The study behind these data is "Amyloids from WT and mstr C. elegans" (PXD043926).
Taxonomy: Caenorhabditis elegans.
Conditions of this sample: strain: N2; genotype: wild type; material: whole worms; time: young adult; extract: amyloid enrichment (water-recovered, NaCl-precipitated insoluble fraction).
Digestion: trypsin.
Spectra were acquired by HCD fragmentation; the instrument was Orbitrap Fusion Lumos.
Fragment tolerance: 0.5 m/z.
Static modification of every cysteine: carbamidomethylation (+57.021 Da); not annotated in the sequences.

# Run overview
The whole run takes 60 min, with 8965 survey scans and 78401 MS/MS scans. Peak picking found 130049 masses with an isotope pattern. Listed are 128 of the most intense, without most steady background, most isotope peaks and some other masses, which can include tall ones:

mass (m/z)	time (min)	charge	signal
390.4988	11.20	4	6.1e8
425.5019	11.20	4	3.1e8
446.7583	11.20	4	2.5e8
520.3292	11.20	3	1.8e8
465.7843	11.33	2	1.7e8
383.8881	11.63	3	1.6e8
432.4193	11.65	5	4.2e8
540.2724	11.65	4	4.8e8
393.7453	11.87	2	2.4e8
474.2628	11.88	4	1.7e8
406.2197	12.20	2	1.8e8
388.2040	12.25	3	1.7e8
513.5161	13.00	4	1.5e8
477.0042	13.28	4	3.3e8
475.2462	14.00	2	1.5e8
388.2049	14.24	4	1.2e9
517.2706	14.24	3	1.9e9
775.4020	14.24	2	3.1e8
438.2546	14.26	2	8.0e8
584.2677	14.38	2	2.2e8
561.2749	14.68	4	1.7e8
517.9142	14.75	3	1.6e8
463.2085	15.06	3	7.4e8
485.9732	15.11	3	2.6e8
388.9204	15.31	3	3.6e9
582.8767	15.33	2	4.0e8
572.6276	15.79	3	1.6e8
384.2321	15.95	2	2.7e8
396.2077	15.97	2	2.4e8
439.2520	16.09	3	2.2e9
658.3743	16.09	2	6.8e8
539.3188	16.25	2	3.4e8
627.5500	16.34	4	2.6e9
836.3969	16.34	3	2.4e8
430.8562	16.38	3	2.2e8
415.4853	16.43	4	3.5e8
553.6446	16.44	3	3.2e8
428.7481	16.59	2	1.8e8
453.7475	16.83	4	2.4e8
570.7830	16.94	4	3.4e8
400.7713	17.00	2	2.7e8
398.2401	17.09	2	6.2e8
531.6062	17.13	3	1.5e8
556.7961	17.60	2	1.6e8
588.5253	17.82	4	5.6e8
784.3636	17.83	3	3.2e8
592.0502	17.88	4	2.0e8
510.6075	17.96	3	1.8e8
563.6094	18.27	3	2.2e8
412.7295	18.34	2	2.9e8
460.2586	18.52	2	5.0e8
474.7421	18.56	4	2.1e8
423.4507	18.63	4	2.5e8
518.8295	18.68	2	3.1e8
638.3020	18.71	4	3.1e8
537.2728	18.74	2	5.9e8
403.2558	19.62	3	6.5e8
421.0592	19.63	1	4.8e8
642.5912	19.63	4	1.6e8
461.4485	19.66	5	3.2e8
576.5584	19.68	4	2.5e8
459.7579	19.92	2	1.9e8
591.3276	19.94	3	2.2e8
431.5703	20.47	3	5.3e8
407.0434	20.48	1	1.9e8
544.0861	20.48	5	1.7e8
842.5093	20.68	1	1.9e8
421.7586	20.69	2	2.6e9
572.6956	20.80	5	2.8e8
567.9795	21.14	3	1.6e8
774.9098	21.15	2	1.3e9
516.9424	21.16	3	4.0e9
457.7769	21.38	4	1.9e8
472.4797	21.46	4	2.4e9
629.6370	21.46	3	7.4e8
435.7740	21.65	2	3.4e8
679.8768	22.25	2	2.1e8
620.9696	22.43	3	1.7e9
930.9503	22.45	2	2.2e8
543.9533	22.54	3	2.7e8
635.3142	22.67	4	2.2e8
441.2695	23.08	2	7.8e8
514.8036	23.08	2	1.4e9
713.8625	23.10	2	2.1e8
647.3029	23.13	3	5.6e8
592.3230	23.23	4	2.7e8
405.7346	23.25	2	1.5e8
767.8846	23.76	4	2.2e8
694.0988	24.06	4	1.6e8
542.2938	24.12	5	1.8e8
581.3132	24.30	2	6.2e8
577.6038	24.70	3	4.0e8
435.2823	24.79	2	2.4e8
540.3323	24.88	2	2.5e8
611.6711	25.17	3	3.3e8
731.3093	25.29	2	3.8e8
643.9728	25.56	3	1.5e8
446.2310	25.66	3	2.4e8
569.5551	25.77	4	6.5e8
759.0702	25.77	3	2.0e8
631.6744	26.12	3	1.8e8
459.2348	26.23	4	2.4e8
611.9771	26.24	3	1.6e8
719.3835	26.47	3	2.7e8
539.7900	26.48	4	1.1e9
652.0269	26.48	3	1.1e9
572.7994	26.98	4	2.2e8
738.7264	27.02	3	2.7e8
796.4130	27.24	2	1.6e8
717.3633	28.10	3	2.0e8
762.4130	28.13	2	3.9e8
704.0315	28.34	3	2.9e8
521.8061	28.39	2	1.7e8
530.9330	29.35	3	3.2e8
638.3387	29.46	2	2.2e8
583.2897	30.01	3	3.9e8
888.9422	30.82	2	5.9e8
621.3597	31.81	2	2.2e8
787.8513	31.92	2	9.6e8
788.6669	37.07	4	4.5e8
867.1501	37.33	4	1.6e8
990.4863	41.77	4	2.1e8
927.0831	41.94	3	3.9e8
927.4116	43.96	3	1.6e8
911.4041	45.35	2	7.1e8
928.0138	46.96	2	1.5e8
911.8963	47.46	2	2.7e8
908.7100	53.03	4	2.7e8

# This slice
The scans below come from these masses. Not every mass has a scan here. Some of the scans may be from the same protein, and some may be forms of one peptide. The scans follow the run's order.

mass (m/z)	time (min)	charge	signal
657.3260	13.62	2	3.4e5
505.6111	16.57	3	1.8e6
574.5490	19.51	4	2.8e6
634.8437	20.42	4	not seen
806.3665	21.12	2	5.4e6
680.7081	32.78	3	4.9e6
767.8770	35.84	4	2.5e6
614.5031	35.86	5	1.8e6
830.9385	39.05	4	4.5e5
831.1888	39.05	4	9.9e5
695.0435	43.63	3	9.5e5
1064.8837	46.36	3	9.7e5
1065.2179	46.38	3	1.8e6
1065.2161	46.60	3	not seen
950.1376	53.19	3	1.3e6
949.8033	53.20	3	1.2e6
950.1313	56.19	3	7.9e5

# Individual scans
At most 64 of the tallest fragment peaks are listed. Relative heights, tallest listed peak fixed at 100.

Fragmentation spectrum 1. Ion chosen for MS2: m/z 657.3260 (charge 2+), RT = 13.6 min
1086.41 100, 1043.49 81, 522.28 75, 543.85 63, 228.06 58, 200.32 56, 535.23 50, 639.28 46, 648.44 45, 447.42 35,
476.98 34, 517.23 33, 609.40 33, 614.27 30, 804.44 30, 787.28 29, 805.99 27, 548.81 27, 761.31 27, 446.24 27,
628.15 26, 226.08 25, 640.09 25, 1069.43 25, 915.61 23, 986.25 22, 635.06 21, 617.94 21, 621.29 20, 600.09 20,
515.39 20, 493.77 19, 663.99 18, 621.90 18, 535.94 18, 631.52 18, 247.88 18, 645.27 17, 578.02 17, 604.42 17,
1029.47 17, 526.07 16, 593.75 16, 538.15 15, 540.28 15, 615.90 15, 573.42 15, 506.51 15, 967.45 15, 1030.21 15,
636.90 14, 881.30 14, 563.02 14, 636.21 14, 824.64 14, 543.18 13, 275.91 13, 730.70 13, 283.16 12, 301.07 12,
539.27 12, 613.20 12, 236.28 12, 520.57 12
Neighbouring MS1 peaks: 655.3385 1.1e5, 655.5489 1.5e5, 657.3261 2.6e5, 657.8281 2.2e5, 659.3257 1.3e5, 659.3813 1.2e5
Potential peptides:
  NIGPQNDQEKK[+43.0058], tentative
  NIGPQNDQEK[+43.0058]K, tentative
The doubt is over which residue is modified.
Source protein: Acetyl-CoA hydrolase (acer-1, Q18599)
Assignments for the first candidate:
200.32  a2
228.06  b2
447.42  y3
515.39  y8(2+)
543.85  y9(2+)
648.44  precursor-H2O(2+)
804.44  y6
1029.47  y8
1086.41  y9

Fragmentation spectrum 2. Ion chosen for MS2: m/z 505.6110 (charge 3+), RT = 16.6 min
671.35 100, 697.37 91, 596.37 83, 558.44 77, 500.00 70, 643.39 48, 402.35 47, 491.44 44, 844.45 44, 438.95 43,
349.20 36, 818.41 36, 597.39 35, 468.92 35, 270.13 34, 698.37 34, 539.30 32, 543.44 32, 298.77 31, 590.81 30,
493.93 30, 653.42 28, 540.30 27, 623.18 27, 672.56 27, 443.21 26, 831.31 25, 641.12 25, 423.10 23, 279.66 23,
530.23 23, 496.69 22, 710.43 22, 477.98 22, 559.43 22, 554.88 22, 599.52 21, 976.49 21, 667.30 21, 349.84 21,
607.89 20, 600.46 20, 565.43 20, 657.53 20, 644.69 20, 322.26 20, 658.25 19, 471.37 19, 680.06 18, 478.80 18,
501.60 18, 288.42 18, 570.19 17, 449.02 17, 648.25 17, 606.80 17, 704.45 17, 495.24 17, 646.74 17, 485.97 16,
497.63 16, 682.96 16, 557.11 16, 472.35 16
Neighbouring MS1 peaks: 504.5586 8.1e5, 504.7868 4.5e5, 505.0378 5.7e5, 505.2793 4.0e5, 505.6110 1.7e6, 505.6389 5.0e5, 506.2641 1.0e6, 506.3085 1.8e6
Potential peptides:
  IRSNSLFTGHNLR, confident
Source protein: Acetyl-CoA hydrolase (acer-1, Q18599)
Assignments:
279.66  b5(2+)
298.77  y5(2+)
349.20  y6(2+) or y9(3+)
402.35  y3
500.00  precursor-H2O(3+)
539.30  y4
558.44  b5
559.43  b5 isotope
596.37  y5
597.39  y5 isotope
671.35  b6
697.37  y6
698.37  y6 isotope
818.41  b7
844.45  y7
976.49  b9

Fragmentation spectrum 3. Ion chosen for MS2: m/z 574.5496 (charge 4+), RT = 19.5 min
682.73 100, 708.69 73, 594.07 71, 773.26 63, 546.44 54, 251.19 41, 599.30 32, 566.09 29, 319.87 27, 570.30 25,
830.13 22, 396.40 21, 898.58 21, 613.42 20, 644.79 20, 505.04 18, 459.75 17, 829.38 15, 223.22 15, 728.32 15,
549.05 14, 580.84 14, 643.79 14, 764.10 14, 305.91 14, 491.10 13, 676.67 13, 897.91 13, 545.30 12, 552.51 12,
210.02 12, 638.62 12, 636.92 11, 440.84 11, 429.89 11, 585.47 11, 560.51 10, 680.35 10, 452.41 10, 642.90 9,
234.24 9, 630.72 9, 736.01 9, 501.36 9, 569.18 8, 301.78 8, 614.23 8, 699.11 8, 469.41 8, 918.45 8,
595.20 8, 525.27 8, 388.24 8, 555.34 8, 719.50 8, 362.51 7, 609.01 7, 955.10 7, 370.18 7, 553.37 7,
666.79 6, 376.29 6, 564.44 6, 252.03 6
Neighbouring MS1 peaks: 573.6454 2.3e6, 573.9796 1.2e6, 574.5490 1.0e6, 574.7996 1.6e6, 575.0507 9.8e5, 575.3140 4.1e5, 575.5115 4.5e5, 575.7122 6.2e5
Potential peptides:
  LHHLHLEGATPWTAEGVRDR, confident
Source protein: Acetyl-CoA hydrolase (acer-1, Q18599)
Assignments:
223.22  a2
251.19  b2
301.78  y5(2+)
319.87  b5(2+)
370.18  b3-H2O
376.29  b6(2+)
388.24  b3
396.40  y10(3+)
440.84  b7(2+)
452.41  y8(2+)
469.41  b8(2+)
501.36  b4
505.04  b9(2+)
545.30  y4
546.44  b10-H2O(2+)
555.34  b10(2+)
570.30  precursor-H2O(4+)
594.07  y10(2+)
599.30  y16(3+)
636.92  y17(3+)
644.79  y11(2+)
682.73  y18(3+)
708.69  y13(2+)
728.32  y19(3+)
773.26  y14(2+)
829.38  y15(2+)
897.91  y16(2+)

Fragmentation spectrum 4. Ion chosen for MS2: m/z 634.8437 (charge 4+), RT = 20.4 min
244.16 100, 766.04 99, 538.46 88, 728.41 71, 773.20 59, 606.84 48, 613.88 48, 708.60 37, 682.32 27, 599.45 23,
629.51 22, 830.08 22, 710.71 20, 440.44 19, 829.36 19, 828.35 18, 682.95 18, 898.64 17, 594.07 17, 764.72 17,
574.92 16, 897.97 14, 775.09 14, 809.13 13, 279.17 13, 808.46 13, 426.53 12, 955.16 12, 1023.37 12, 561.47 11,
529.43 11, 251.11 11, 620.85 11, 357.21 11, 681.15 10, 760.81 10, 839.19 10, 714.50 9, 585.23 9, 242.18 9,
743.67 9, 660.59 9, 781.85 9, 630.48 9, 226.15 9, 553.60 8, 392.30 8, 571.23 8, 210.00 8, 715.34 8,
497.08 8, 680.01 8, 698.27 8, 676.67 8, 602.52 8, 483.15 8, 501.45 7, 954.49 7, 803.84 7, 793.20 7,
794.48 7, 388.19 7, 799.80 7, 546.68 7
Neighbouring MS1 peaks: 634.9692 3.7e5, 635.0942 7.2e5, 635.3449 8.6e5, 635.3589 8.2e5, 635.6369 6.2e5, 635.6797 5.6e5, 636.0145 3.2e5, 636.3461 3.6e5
Compared with scan 3, this peptide measures about 241.18 Da heavier. The peaks in common include scan 3's y10(2+), y13(2+), y14(2+), y15(2+), y16(2+) and y19(3+). Shifted by that mass, divided by the ion's charge: that scan's b3 to 629.51 (b5 here), b5(2+) to 440.44 (b7(2+) here), b6(2+) to 497.08 (b8(2+) here), b7(2+) to 561.47 (b9(2+) here).
Potential peptides:
  IKLHHLHLEGATPWTAEGVRDR, confident
Source protein: Acetyl-CoA hydrolase (acer-1, Q18599)
Assignments:
242.18  b2
440.44  b7(2+)
497.08  b8(2+)
553.60  y15(3+)
561.47  b9(2+)
594.07  y10(2+)
602.52  y5
629.51  b5
630.48  b5 isotope
680.01  y12(2+)
708.60  y13(2+)
714.50  a6 or y6-NH3
728.41  y19(3+)
766.04  y20(3+)
773.20  y14(2+)
808.46  b14-H2O(2+) or y21(3+)
829.36  y15(2+)
897.97  y16(2+)
954.49  y17(2+)
1023.37  y18(2+)

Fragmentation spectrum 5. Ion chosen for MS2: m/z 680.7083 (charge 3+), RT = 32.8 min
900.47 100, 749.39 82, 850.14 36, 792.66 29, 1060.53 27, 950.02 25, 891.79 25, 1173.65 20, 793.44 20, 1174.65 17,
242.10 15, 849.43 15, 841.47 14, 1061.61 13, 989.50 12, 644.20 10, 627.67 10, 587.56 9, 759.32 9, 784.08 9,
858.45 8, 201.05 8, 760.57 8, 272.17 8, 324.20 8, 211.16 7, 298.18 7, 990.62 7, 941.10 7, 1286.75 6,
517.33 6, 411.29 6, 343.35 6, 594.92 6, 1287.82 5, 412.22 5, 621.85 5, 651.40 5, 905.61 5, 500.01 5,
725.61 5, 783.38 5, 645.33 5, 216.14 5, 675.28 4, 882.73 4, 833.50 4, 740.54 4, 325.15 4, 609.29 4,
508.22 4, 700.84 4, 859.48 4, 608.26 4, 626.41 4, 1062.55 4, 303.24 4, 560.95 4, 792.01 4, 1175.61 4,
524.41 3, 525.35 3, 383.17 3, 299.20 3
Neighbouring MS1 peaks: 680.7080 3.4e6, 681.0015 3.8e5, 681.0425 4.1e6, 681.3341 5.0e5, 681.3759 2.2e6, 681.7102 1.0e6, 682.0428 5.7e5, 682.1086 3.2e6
Potential peptides:
  AAVTNSPLIIAMVNKNMPR, confident
Source protein: Acetyl-CoA hydrolase (acer-1, Q18599)
Assignments:
242.10  b3
272.17  y2
587.56  y10(2+)
627.67  y17-H2O(3+) or y17-NH3(3+)
644.20  y11(2+)
749.39  y13(2+)
759.32  y6
792.66  y14(2+)
841.47  y7-NH3
849.43  y15(2+) or b9-H2O
858.45  y7
859.48  y7 isotope
900.47  y16(2+)
950.02  y17(2+)
989.50  y8
990.62  y8 isotope
1060.53  y9
1061.61  y9 isotope
1173.65  y10
1174.65  y10 isotope
1286.75  y11
1287.82  y11 isotope

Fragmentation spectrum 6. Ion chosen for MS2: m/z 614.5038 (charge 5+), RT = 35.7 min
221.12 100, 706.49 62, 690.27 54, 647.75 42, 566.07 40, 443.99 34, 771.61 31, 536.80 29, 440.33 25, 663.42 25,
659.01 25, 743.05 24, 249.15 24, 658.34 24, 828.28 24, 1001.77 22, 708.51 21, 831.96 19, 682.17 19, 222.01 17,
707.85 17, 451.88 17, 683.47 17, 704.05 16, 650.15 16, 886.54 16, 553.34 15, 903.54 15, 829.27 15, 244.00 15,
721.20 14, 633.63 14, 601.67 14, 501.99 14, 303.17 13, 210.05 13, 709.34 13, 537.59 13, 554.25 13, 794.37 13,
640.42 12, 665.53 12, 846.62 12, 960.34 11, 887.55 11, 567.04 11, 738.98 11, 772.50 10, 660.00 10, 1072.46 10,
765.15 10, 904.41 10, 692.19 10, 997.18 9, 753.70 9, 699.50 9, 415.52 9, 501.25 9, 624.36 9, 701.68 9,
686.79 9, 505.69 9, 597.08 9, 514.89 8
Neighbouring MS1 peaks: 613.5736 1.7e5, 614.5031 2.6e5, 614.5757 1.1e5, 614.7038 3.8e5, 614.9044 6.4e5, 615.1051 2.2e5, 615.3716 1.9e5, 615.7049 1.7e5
Potential peptides:
  TFGDGVIHVSHIDYLVNEADGFELHQR, confident
Source protein: Acetyl-CoA hydrolase (acer-1, Q18599)
Assignments:
221.12  a2
249.15  b2
303.17  y2
440.33  y3
443.99  y7(2+)
553.34  y4
771.61  b14(2+)
828.28  b15(2+)
886.54  y7
887.55  y7 isotope
903.54  y15(2+)
1072.46  y9

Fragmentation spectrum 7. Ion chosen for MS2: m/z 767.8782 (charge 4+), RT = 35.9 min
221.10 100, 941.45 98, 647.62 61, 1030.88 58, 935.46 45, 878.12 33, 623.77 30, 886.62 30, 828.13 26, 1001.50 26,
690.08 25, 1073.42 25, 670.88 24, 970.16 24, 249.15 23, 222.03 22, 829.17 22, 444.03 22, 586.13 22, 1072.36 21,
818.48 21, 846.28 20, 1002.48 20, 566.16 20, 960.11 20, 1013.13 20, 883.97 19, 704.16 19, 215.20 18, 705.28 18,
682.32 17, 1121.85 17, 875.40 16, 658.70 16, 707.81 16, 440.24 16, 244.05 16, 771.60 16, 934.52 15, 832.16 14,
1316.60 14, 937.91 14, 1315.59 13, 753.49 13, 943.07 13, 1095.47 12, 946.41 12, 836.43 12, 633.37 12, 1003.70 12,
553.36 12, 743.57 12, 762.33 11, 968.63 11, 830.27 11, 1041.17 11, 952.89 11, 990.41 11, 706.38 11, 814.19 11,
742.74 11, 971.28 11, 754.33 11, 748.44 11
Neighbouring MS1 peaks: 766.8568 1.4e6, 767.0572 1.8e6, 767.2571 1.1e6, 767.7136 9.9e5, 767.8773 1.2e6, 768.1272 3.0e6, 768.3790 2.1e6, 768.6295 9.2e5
Same neutral mass as scan 6, at another charge and at about the same time. The peaks in common include that scan's b2, b14(2+), b15(2+), y3, y4 and y9.
Potential peptides:
  TFGDGVIHVSHIDYLVNEADGFELHQR, confident
Source protein: Acetyl-CoA hydrolase (acer-1, Q18599)
Assignments:
221.10  a2
249.15  b2
440.24  y3
553.36  y4
623.77  b17(3+) or b12-H2O(2+)
682.32  y5
707.81  y12(2+)
762.33  b14-H2O(2+)
771.60  b14(2+)
828.13  b15(2+)
846.28  y14(2+)
934.52  b17(2+)
960.11  y16(2+)
1001.50  y8
1002.48  y8 isotope
1072.36  y9
1121.85  y19(2+)
1315.59  y11

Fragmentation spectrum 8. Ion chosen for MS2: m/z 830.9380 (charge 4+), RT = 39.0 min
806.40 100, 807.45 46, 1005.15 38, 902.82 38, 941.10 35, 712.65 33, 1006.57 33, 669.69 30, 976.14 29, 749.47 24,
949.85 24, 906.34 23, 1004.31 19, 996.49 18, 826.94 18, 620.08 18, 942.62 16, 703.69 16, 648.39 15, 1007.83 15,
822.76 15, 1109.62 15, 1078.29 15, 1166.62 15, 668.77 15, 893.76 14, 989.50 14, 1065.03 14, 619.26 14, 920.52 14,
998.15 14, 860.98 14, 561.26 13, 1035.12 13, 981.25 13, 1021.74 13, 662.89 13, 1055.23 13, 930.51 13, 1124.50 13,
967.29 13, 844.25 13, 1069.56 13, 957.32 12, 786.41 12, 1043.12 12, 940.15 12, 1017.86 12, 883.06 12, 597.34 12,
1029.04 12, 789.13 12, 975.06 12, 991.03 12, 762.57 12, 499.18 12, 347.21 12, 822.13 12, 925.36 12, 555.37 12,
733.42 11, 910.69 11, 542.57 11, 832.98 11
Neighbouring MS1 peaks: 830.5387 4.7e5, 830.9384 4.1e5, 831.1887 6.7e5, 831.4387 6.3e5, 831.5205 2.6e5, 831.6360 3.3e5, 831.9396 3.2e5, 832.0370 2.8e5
Potential peptides:
  KGAIKLNASLIQVSPPDAFGFCSLGTSVDTAR, confident
Source protein: Acetyl-CoA hydrolase (acer-1, Q18599)
Assignments:
347.21  y3
555.37  b11(2+)
561.26  y5
648.39  y6
712.65  b14(2+)
749.47  y7
806.40  y8
807.45  y8 isotope
893.76  b18-H2O(2+)
902.82  b18(2+)
967.29  b19-H2O(2+)
976.14  b19(2+)
989.50  y10-NH3
1006.57  y10
1078.29  b21(2+)
1166.62  y11

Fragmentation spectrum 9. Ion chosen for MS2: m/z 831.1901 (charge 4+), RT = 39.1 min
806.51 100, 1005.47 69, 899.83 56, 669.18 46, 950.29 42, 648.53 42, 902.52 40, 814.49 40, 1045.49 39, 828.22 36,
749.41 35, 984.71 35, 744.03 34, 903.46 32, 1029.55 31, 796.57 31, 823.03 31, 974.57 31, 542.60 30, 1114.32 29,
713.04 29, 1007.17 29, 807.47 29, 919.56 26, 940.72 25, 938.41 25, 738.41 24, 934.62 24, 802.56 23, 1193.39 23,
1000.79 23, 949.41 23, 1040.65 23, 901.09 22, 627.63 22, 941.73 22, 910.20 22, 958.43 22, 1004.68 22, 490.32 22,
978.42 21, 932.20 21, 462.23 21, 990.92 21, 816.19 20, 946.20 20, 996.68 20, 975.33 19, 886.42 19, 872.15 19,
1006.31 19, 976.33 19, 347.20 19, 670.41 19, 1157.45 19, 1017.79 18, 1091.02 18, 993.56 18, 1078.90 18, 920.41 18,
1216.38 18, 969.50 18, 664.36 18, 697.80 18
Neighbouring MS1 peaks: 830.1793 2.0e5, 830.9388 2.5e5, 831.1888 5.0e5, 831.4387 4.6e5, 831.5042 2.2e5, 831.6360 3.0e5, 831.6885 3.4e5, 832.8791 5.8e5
Potential peptides:
  KGAIKLNASLIQVSPPDAFGFCSLGTSVDTAR with an M+1 precursor, confident
Source protein: Acetyl-CoA hydrolase (acer-1, Q18599)
Assignments:
347.20  y3
462.23  y4
648.53  y6
669.18  b13(2+)
749.41  y7
796.57  b8
806.51  y8
807.47  y8 isotope
901.09  y17(2+)
902.52  b18(2+) or y9-NH3
919.56  y9
920.41  y9 isotope
949.41  y18(2+)
996.68  b10
1004.68  b20(2+)

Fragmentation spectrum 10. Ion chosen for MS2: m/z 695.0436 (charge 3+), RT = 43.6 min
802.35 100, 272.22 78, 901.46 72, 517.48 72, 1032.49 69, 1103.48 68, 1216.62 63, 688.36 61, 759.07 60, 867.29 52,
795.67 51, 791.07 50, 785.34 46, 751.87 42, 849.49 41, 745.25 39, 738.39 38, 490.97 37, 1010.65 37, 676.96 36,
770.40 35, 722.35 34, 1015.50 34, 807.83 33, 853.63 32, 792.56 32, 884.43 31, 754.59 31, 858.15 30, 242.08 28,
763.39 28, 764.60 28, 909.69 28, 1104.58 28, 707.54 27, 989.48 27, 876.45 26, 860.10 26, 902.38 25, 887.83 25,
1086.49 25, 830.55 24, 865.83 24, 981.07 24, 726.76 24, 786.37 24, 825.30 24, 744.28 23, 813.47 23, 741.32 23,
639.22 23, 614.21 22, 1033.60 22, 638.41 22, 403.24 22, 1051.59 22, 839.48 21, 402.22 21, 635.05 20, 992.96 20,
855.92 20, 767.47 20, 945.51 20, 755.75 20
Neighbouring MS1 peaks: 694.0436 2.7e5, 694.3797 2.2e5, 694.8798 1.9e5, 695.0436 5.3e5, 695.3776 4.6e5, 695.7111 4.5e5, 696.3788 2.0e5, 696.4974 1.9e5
Compared with scan 5, the neutral mass is about 43.01 Da heavier. Shared peaks include scan 5's b3 and y2. Shifted by that mass: scan 5's y6 to 802.35, y7 to 901.46, y8 to 1032.49, y9 to 1103.48, y10 to 1216.62.
Potential peptides:
  AAVTNSPLIIAMVNK[+43.0058]NMPR, fairly confident
Source protein: Acetyl-CoA hydrolase (acer-1, Q18599)
Assignments:
242.08  b3
272.22  y2
403.24  y3
490.97  b10(2+)
688.36  y5
722.35  y12(2+)
770.40  y13(2+)
802.35  y6
901.46  y7
902.38  y7 isotope
1032.49  y8
1051.59  b11
1086.49  y9-NH3
1103.48  y9
1104.58  y9 isotope
1216.62  y10

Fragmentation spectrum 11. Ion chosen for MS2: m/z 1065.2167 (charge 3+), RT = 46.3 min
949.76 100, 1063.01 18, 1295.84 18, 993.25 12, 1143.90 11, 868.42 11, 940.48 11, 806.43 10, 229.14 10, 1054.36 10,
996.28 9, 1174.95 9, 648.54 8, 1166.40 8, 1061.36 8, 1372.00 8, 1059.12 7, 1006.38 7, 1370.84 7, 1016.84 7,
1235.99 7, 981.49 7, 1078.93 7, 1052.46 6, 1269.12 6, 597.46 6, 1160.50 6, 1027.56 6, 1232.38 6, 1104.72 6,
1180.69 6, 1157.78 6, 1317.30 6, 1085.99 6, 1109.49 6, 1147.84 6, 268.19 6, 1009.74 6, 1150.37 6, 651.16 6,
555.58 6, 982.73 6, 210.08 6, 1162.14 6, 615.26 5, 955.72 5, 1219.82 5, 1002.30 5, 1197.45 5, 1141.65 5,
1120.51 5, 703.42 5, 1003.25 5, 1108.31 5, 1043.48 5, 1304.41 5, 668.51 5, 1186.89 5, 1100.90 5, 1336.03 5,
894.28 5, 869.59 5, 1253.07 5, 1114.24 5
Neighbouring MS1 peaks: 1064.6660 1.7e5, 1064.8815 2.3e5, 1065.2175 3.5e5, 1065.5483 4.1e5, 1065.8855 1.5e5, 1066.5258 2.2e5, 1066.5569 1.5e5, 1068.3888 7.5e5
Potential peptides:
  GAIKLNASLIQVSPPDAFGFCSLGTSVDTAR with an M+1 precursor, fairly confident
Source protein: Acetyl-CoA hydrolase (acer-1, Q18599)
Assignments:
229.14  y2-NH3
597.46  b6
648.54  b13(2+) or y6
668.51  b7
806.43  y8
868.42  b9
869.59  b9 isotope
940.48  b19(2+) or y18-H2O(2+)
949.76  y18(2+)
981.49  b10
993.25  y19(2+)
1006.38  y10
1109.49  b11
1166.40  y11
1219.82  y23(2+)
1295.84  b13

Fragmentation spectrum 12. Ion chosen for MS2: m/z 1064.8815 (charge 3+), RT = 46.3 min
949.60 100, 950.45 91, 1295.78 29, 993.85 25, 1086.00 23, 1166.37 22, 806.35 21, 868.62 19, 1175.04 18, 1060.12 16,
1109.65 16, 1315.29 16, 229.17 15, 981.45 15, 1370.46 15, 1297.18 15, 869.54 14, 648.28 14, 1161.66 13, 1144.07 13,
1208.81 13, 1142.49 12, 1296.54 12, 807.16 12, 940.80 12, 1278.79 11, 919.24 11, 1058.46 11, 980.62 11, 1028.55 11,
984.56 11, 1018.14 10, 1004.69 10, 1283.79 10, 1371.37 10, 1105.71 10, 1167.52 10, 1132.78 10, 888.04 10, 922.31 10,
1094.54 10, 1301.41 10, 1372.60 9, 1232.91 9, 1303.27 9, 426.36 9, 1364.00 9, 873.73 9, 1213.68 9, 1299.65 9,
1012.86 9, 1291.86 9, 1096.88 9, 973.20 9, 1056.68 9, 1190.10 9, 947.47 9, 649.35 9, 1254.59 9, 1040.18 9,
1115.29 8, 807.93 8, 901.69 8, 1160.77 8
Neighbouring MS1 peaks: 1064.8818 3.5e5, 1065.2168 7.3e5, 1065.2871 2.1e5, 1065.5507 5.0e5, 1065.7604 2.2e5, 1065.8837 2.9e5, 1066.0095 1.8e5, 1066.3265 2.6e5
Compared with scan 8, this peptide measures about 128.10 Da lighter. The peaks in common include scan 8's y6, y8 and y11.
Potential peptides:
  GAIKLNASLIQVSPPDAFGFCSLGTSVDTAR, fairly confident
Source protein: Acetyl-CoA hydrolase (acer-1, Q18599)
Assignments:
229.17  y2-NH3
648.28  y6
806.35  y8
807.16  y8 isotope
868.62  b9
949.60  y18(2+)
981.45  b10
1094.54  b21(2+)
1109.65  b11
1166.37  y11
1167.52  y11 isotope
1208.81  b12
1213.68  b24-H2O(2+)
1278.79  b13-NH3
1295.78  b13
1370.46  y13
1371.37  y13 isotope

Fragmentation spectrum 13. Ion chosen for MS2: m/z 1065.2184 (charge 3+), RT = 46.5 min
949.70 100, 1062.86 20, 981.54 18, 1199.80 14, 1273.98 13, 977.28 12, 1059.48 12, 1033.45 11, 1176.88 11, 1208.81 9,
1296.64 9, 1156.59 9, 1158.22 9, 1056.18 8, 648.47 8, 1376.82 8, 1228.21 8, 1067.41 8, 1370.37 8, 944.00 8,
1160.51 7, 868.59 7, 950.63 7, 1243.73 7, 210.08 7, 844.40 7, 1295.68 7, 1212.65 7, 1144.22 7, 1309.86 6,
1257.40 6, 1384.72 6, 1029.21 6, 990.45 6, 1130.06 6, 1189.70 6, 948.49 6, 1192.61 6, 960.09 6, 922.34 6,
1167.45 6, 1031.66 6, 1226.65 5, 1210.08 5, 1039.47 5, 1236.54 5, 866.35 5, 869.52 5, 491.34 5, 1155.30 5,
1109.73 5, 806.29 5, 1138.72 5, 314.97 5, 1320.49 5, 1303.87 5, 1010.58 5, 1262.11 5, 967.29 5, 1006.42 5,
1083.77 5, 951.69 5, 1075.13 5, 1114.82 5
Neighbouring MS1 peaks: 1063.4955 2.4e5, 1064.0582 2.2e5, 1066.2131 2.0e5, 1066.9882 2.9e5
Potential peptides:
  GAIKLNASLIQVSPPDAFGFCSLGTSVDTAR with an M+1 precursor, fairly confident
Source protein: Acetyl-CoA hydrolase (acer-1, Q18599)
Assignments:
648.47  y6
868.59  b9
949.70  y18(2+)
981.54  b10
1033.45  y20-H2O(2+)
1109.73  b11
1208.81  b12
1296.64  y12-NH3

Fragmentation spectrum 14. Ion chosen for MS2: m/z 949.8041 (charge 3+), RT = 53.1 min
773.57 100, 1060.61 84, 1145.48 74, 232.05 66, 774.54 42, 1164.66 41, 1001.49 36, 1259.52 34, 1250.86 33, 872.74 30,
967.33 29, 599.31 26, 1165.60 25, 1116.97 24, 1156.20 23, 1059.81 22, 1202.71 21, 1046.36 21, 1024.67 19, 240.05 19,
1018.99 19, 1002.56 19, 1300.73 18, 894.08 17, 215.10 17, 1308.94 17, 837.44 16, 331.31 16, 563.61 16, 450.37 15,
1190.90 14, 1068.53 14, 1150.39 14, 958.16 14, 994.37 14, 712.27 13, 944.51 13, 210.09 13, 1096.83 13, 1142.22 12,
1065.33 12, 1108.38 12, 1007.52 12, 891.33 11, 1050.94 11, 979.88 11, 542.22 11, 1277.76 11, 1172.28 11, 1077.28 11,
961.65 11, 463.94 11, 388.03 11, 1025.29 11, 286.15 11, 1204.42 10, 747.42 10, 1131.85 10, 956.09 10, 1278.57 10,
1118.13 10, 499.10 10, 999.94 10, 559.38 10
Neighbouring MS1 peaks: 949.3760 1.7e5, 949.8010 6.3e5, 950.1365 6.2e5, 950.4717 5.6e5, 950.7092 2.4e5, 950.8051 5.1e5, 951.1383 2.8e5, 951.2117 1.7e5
Potential peptides:
  ACVNNGIADFNSCFLYEVPLLFRK, confident
Source protein: Acetyl-CoA hydrolase (acer-1, Q18599)
Assignments:
232.05  b2
286.15  y2-NH3
331.31  b3
450.37  y3
542.22  b5-NH3
559.38  b5
599.31  b6-NH3
712.27  b13(2+) or b7-NH3
773.57  y6
774.54  y6 isotope
872.74  y7 or y22(3+)
967.33  y15(2+)
1001.49  y8
1002.56  y8 isotope
1024.67  y16(2+)
1116.97  y18(2+)
1145.48  y19(2+)
1164.66  y9
1165.60  y9 isotope
1259.52  y21(2+)
1277.76  y10
1278.57  y10 isotope
1308.94  y22(2+)

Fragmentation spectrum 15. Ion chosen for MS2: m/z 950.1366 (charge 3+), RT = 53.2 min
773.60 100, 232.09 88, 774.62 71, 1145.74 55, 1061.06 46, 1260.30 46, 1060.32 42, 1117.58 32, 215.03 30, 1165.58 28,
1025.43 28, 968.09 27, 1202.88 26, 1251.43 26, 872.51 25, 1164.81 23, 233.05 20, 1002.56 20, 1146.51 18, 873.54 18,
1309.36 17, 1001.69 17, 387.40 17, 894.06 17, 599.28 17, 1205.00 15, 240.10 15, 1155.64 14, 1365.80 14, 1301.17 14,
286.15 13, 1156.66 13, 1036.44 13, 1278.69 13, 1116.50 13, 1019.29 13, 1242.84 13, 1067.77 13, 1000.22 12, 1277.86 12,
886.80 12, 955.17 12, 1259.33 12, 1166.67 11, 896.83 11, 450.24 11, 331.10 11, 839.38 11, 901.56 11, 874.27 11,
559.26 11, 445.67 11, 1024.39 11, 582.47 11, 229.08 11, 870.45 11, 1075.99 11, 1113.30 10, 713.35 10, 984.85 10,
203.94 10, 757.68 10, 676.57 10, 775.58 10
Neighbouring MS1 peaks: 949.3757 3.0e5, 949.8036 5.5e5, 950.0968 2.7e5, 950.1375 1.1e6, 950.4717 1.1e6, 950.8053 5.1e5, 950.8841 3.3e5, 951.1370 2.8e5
Potential peptides:
  ACVNNGIADFNSCFLYEVPLLFRK with an M+1 precursor, fairly confident
  ACVNNGIADFN[+0.9840]SCFLYEVPLLFRK, doubtful
Deamidation and a 13C precursor both add about 1 Da.
Source protein: Acetyl-CoA hydrolase (acer-1, Q18599)
Assignments for the first candidate:
232.09  b2
286.15  y2-NH3
331.10  b3
387.40  y6(2+)
450.24  y3
559.26  b5
599.28  b6-NH3
676.57  y5
773.60  y6
872.51  y7
873.54  y7 isotope
1001.69  y8
1060.32  y17(2+)
1116.50  y18(2+)
1164.81  y9
1259.33  y21(2+)
1277.86  y10

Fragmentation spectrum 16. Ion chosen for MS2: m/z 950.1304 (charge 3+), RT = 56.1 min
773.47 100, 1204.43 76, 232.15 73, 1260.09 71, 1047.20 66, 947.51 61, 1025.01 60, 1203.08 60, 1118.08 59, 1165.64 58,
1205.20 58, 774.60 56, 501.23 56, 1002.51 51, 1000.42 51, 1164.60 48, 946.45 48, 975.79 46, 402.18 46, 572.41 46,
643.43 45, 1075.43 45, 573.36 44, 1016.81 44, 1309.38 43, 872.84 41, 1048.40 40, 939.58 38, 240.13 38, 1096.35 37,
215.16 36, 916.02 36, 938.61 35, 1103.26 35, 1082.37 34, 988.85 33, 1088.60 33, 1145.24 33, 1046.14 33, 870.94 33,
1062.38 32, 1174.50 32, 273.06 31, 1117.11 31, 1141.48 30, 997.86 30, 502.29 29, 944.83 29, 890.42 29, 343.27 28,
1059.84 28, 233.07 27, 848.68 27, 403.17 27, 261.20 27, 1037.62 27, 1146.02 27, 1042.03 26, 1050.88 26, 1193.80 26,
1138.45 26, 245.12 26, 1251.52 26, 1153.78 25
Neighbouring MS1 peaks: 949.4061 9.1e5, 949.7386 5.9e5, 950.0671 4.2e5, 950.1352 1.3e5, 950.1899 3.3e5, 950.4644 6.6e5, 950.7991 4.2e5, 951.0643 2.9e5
Against scan 14, the neutral mass is about 0.98 Da heavier. Shared peaks include that scan's b2, y6, y9, y16(2+), y19(2+) and y22(2+).
Potential peptides:
  ACVNN[+0.9840]GIADFNSCFLYEVPLLFRK, tentative
  ACVNNGIADFN[+0.9840]SCFLYEVPLLFRK, doubtful
  ACVN[+0.9840]NGIADFNSCFLYEVPLLFRK, doubtful
The doubt is over which residue is modified.
Source protein: Acetyl-CoA hydrolase (acer-1, Q18599), if the peptide is right
Assignments for the first candidate:
232.15  b2
773.47  y6
774.60  y6 isotope
988.85  b17(2+)
1025.01  y16(2+)
1059.84  y17(2+)
1145.24  y19(2+)
1164.60  y9
1193.80  y20-H2O(2+)
1203.08  y20(2+)
1260.09  y21(2+)
1309.38  y22(2+)

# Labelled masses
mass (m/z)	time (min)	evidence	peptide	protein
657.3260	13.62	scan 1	NIGPQNDQEKK[+43.0058] (site uncertain)	acer-1
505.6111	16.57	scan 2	IRSNSLFTGHNLR	acer-1
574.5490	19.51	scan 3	LHHLHLEGATPWTAEGVRDR	acer-1
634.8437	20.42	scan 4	IKLHHLHLEGATPWTAEGVRDR	acer-1
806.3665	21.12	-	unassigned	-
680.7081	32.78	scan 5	AAVTNSPLIIAMVNKNMPR	acer-1
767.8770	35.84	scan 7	TFGDGVIHVSHIDYLVNEADGFELHQR	acer-1
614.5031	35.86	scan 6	TFGDGVIHVSHIDYLVNEADGFELHQR	acer-1
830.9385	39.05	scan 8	KGAIKLNASLIQVSPPDAFGFCSLGTSVDTAR	acer-1
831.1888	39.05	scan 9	KGAIKLNASLIQVSPPDAFGFCSLGTSVDTAR with an M+1 precursor	acer-1
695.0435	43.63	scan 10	AAVTNSPLIIAMVNK[+43.0058]NMPR	acer-1
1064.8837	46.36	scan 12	GAIKLNASLIQVSPPDAFGFCSLGTSVDTAR	acer-1
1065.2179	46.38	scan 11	GAIKLNASLIQVSPPDAFGFCSLGTSVDTAR with an M+1 precursor	acer-1
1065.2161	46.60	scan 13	GAIKLNASLIQVSPPDAFGFCSLGTSVDTAR with an M+1 precursor	acer-1
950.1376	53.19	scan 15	ACVNNGIADFNSCFLYEVPLLFRK with an M+1 precursor	acer-1
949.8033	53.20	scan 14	ACVNNGIADFNSCFLYEVPLLFRK	acer-1
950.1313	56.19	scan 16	ACVNN[+0.9840]GIADFNSCFLYEVPLLFRK (uncertain)	acer-1, if the peptide is right

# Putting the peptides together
- Scans 1, 2, 3, 4, 5, 6, 7, 8, 9, 10, 11, 12, 13, 14 and 15: 9 peptides of Acetyl-CoA hydrolase (acer-1, Q18599). These scans cover residues 84-230 of its 471 residues. Scan 16 may belong here too.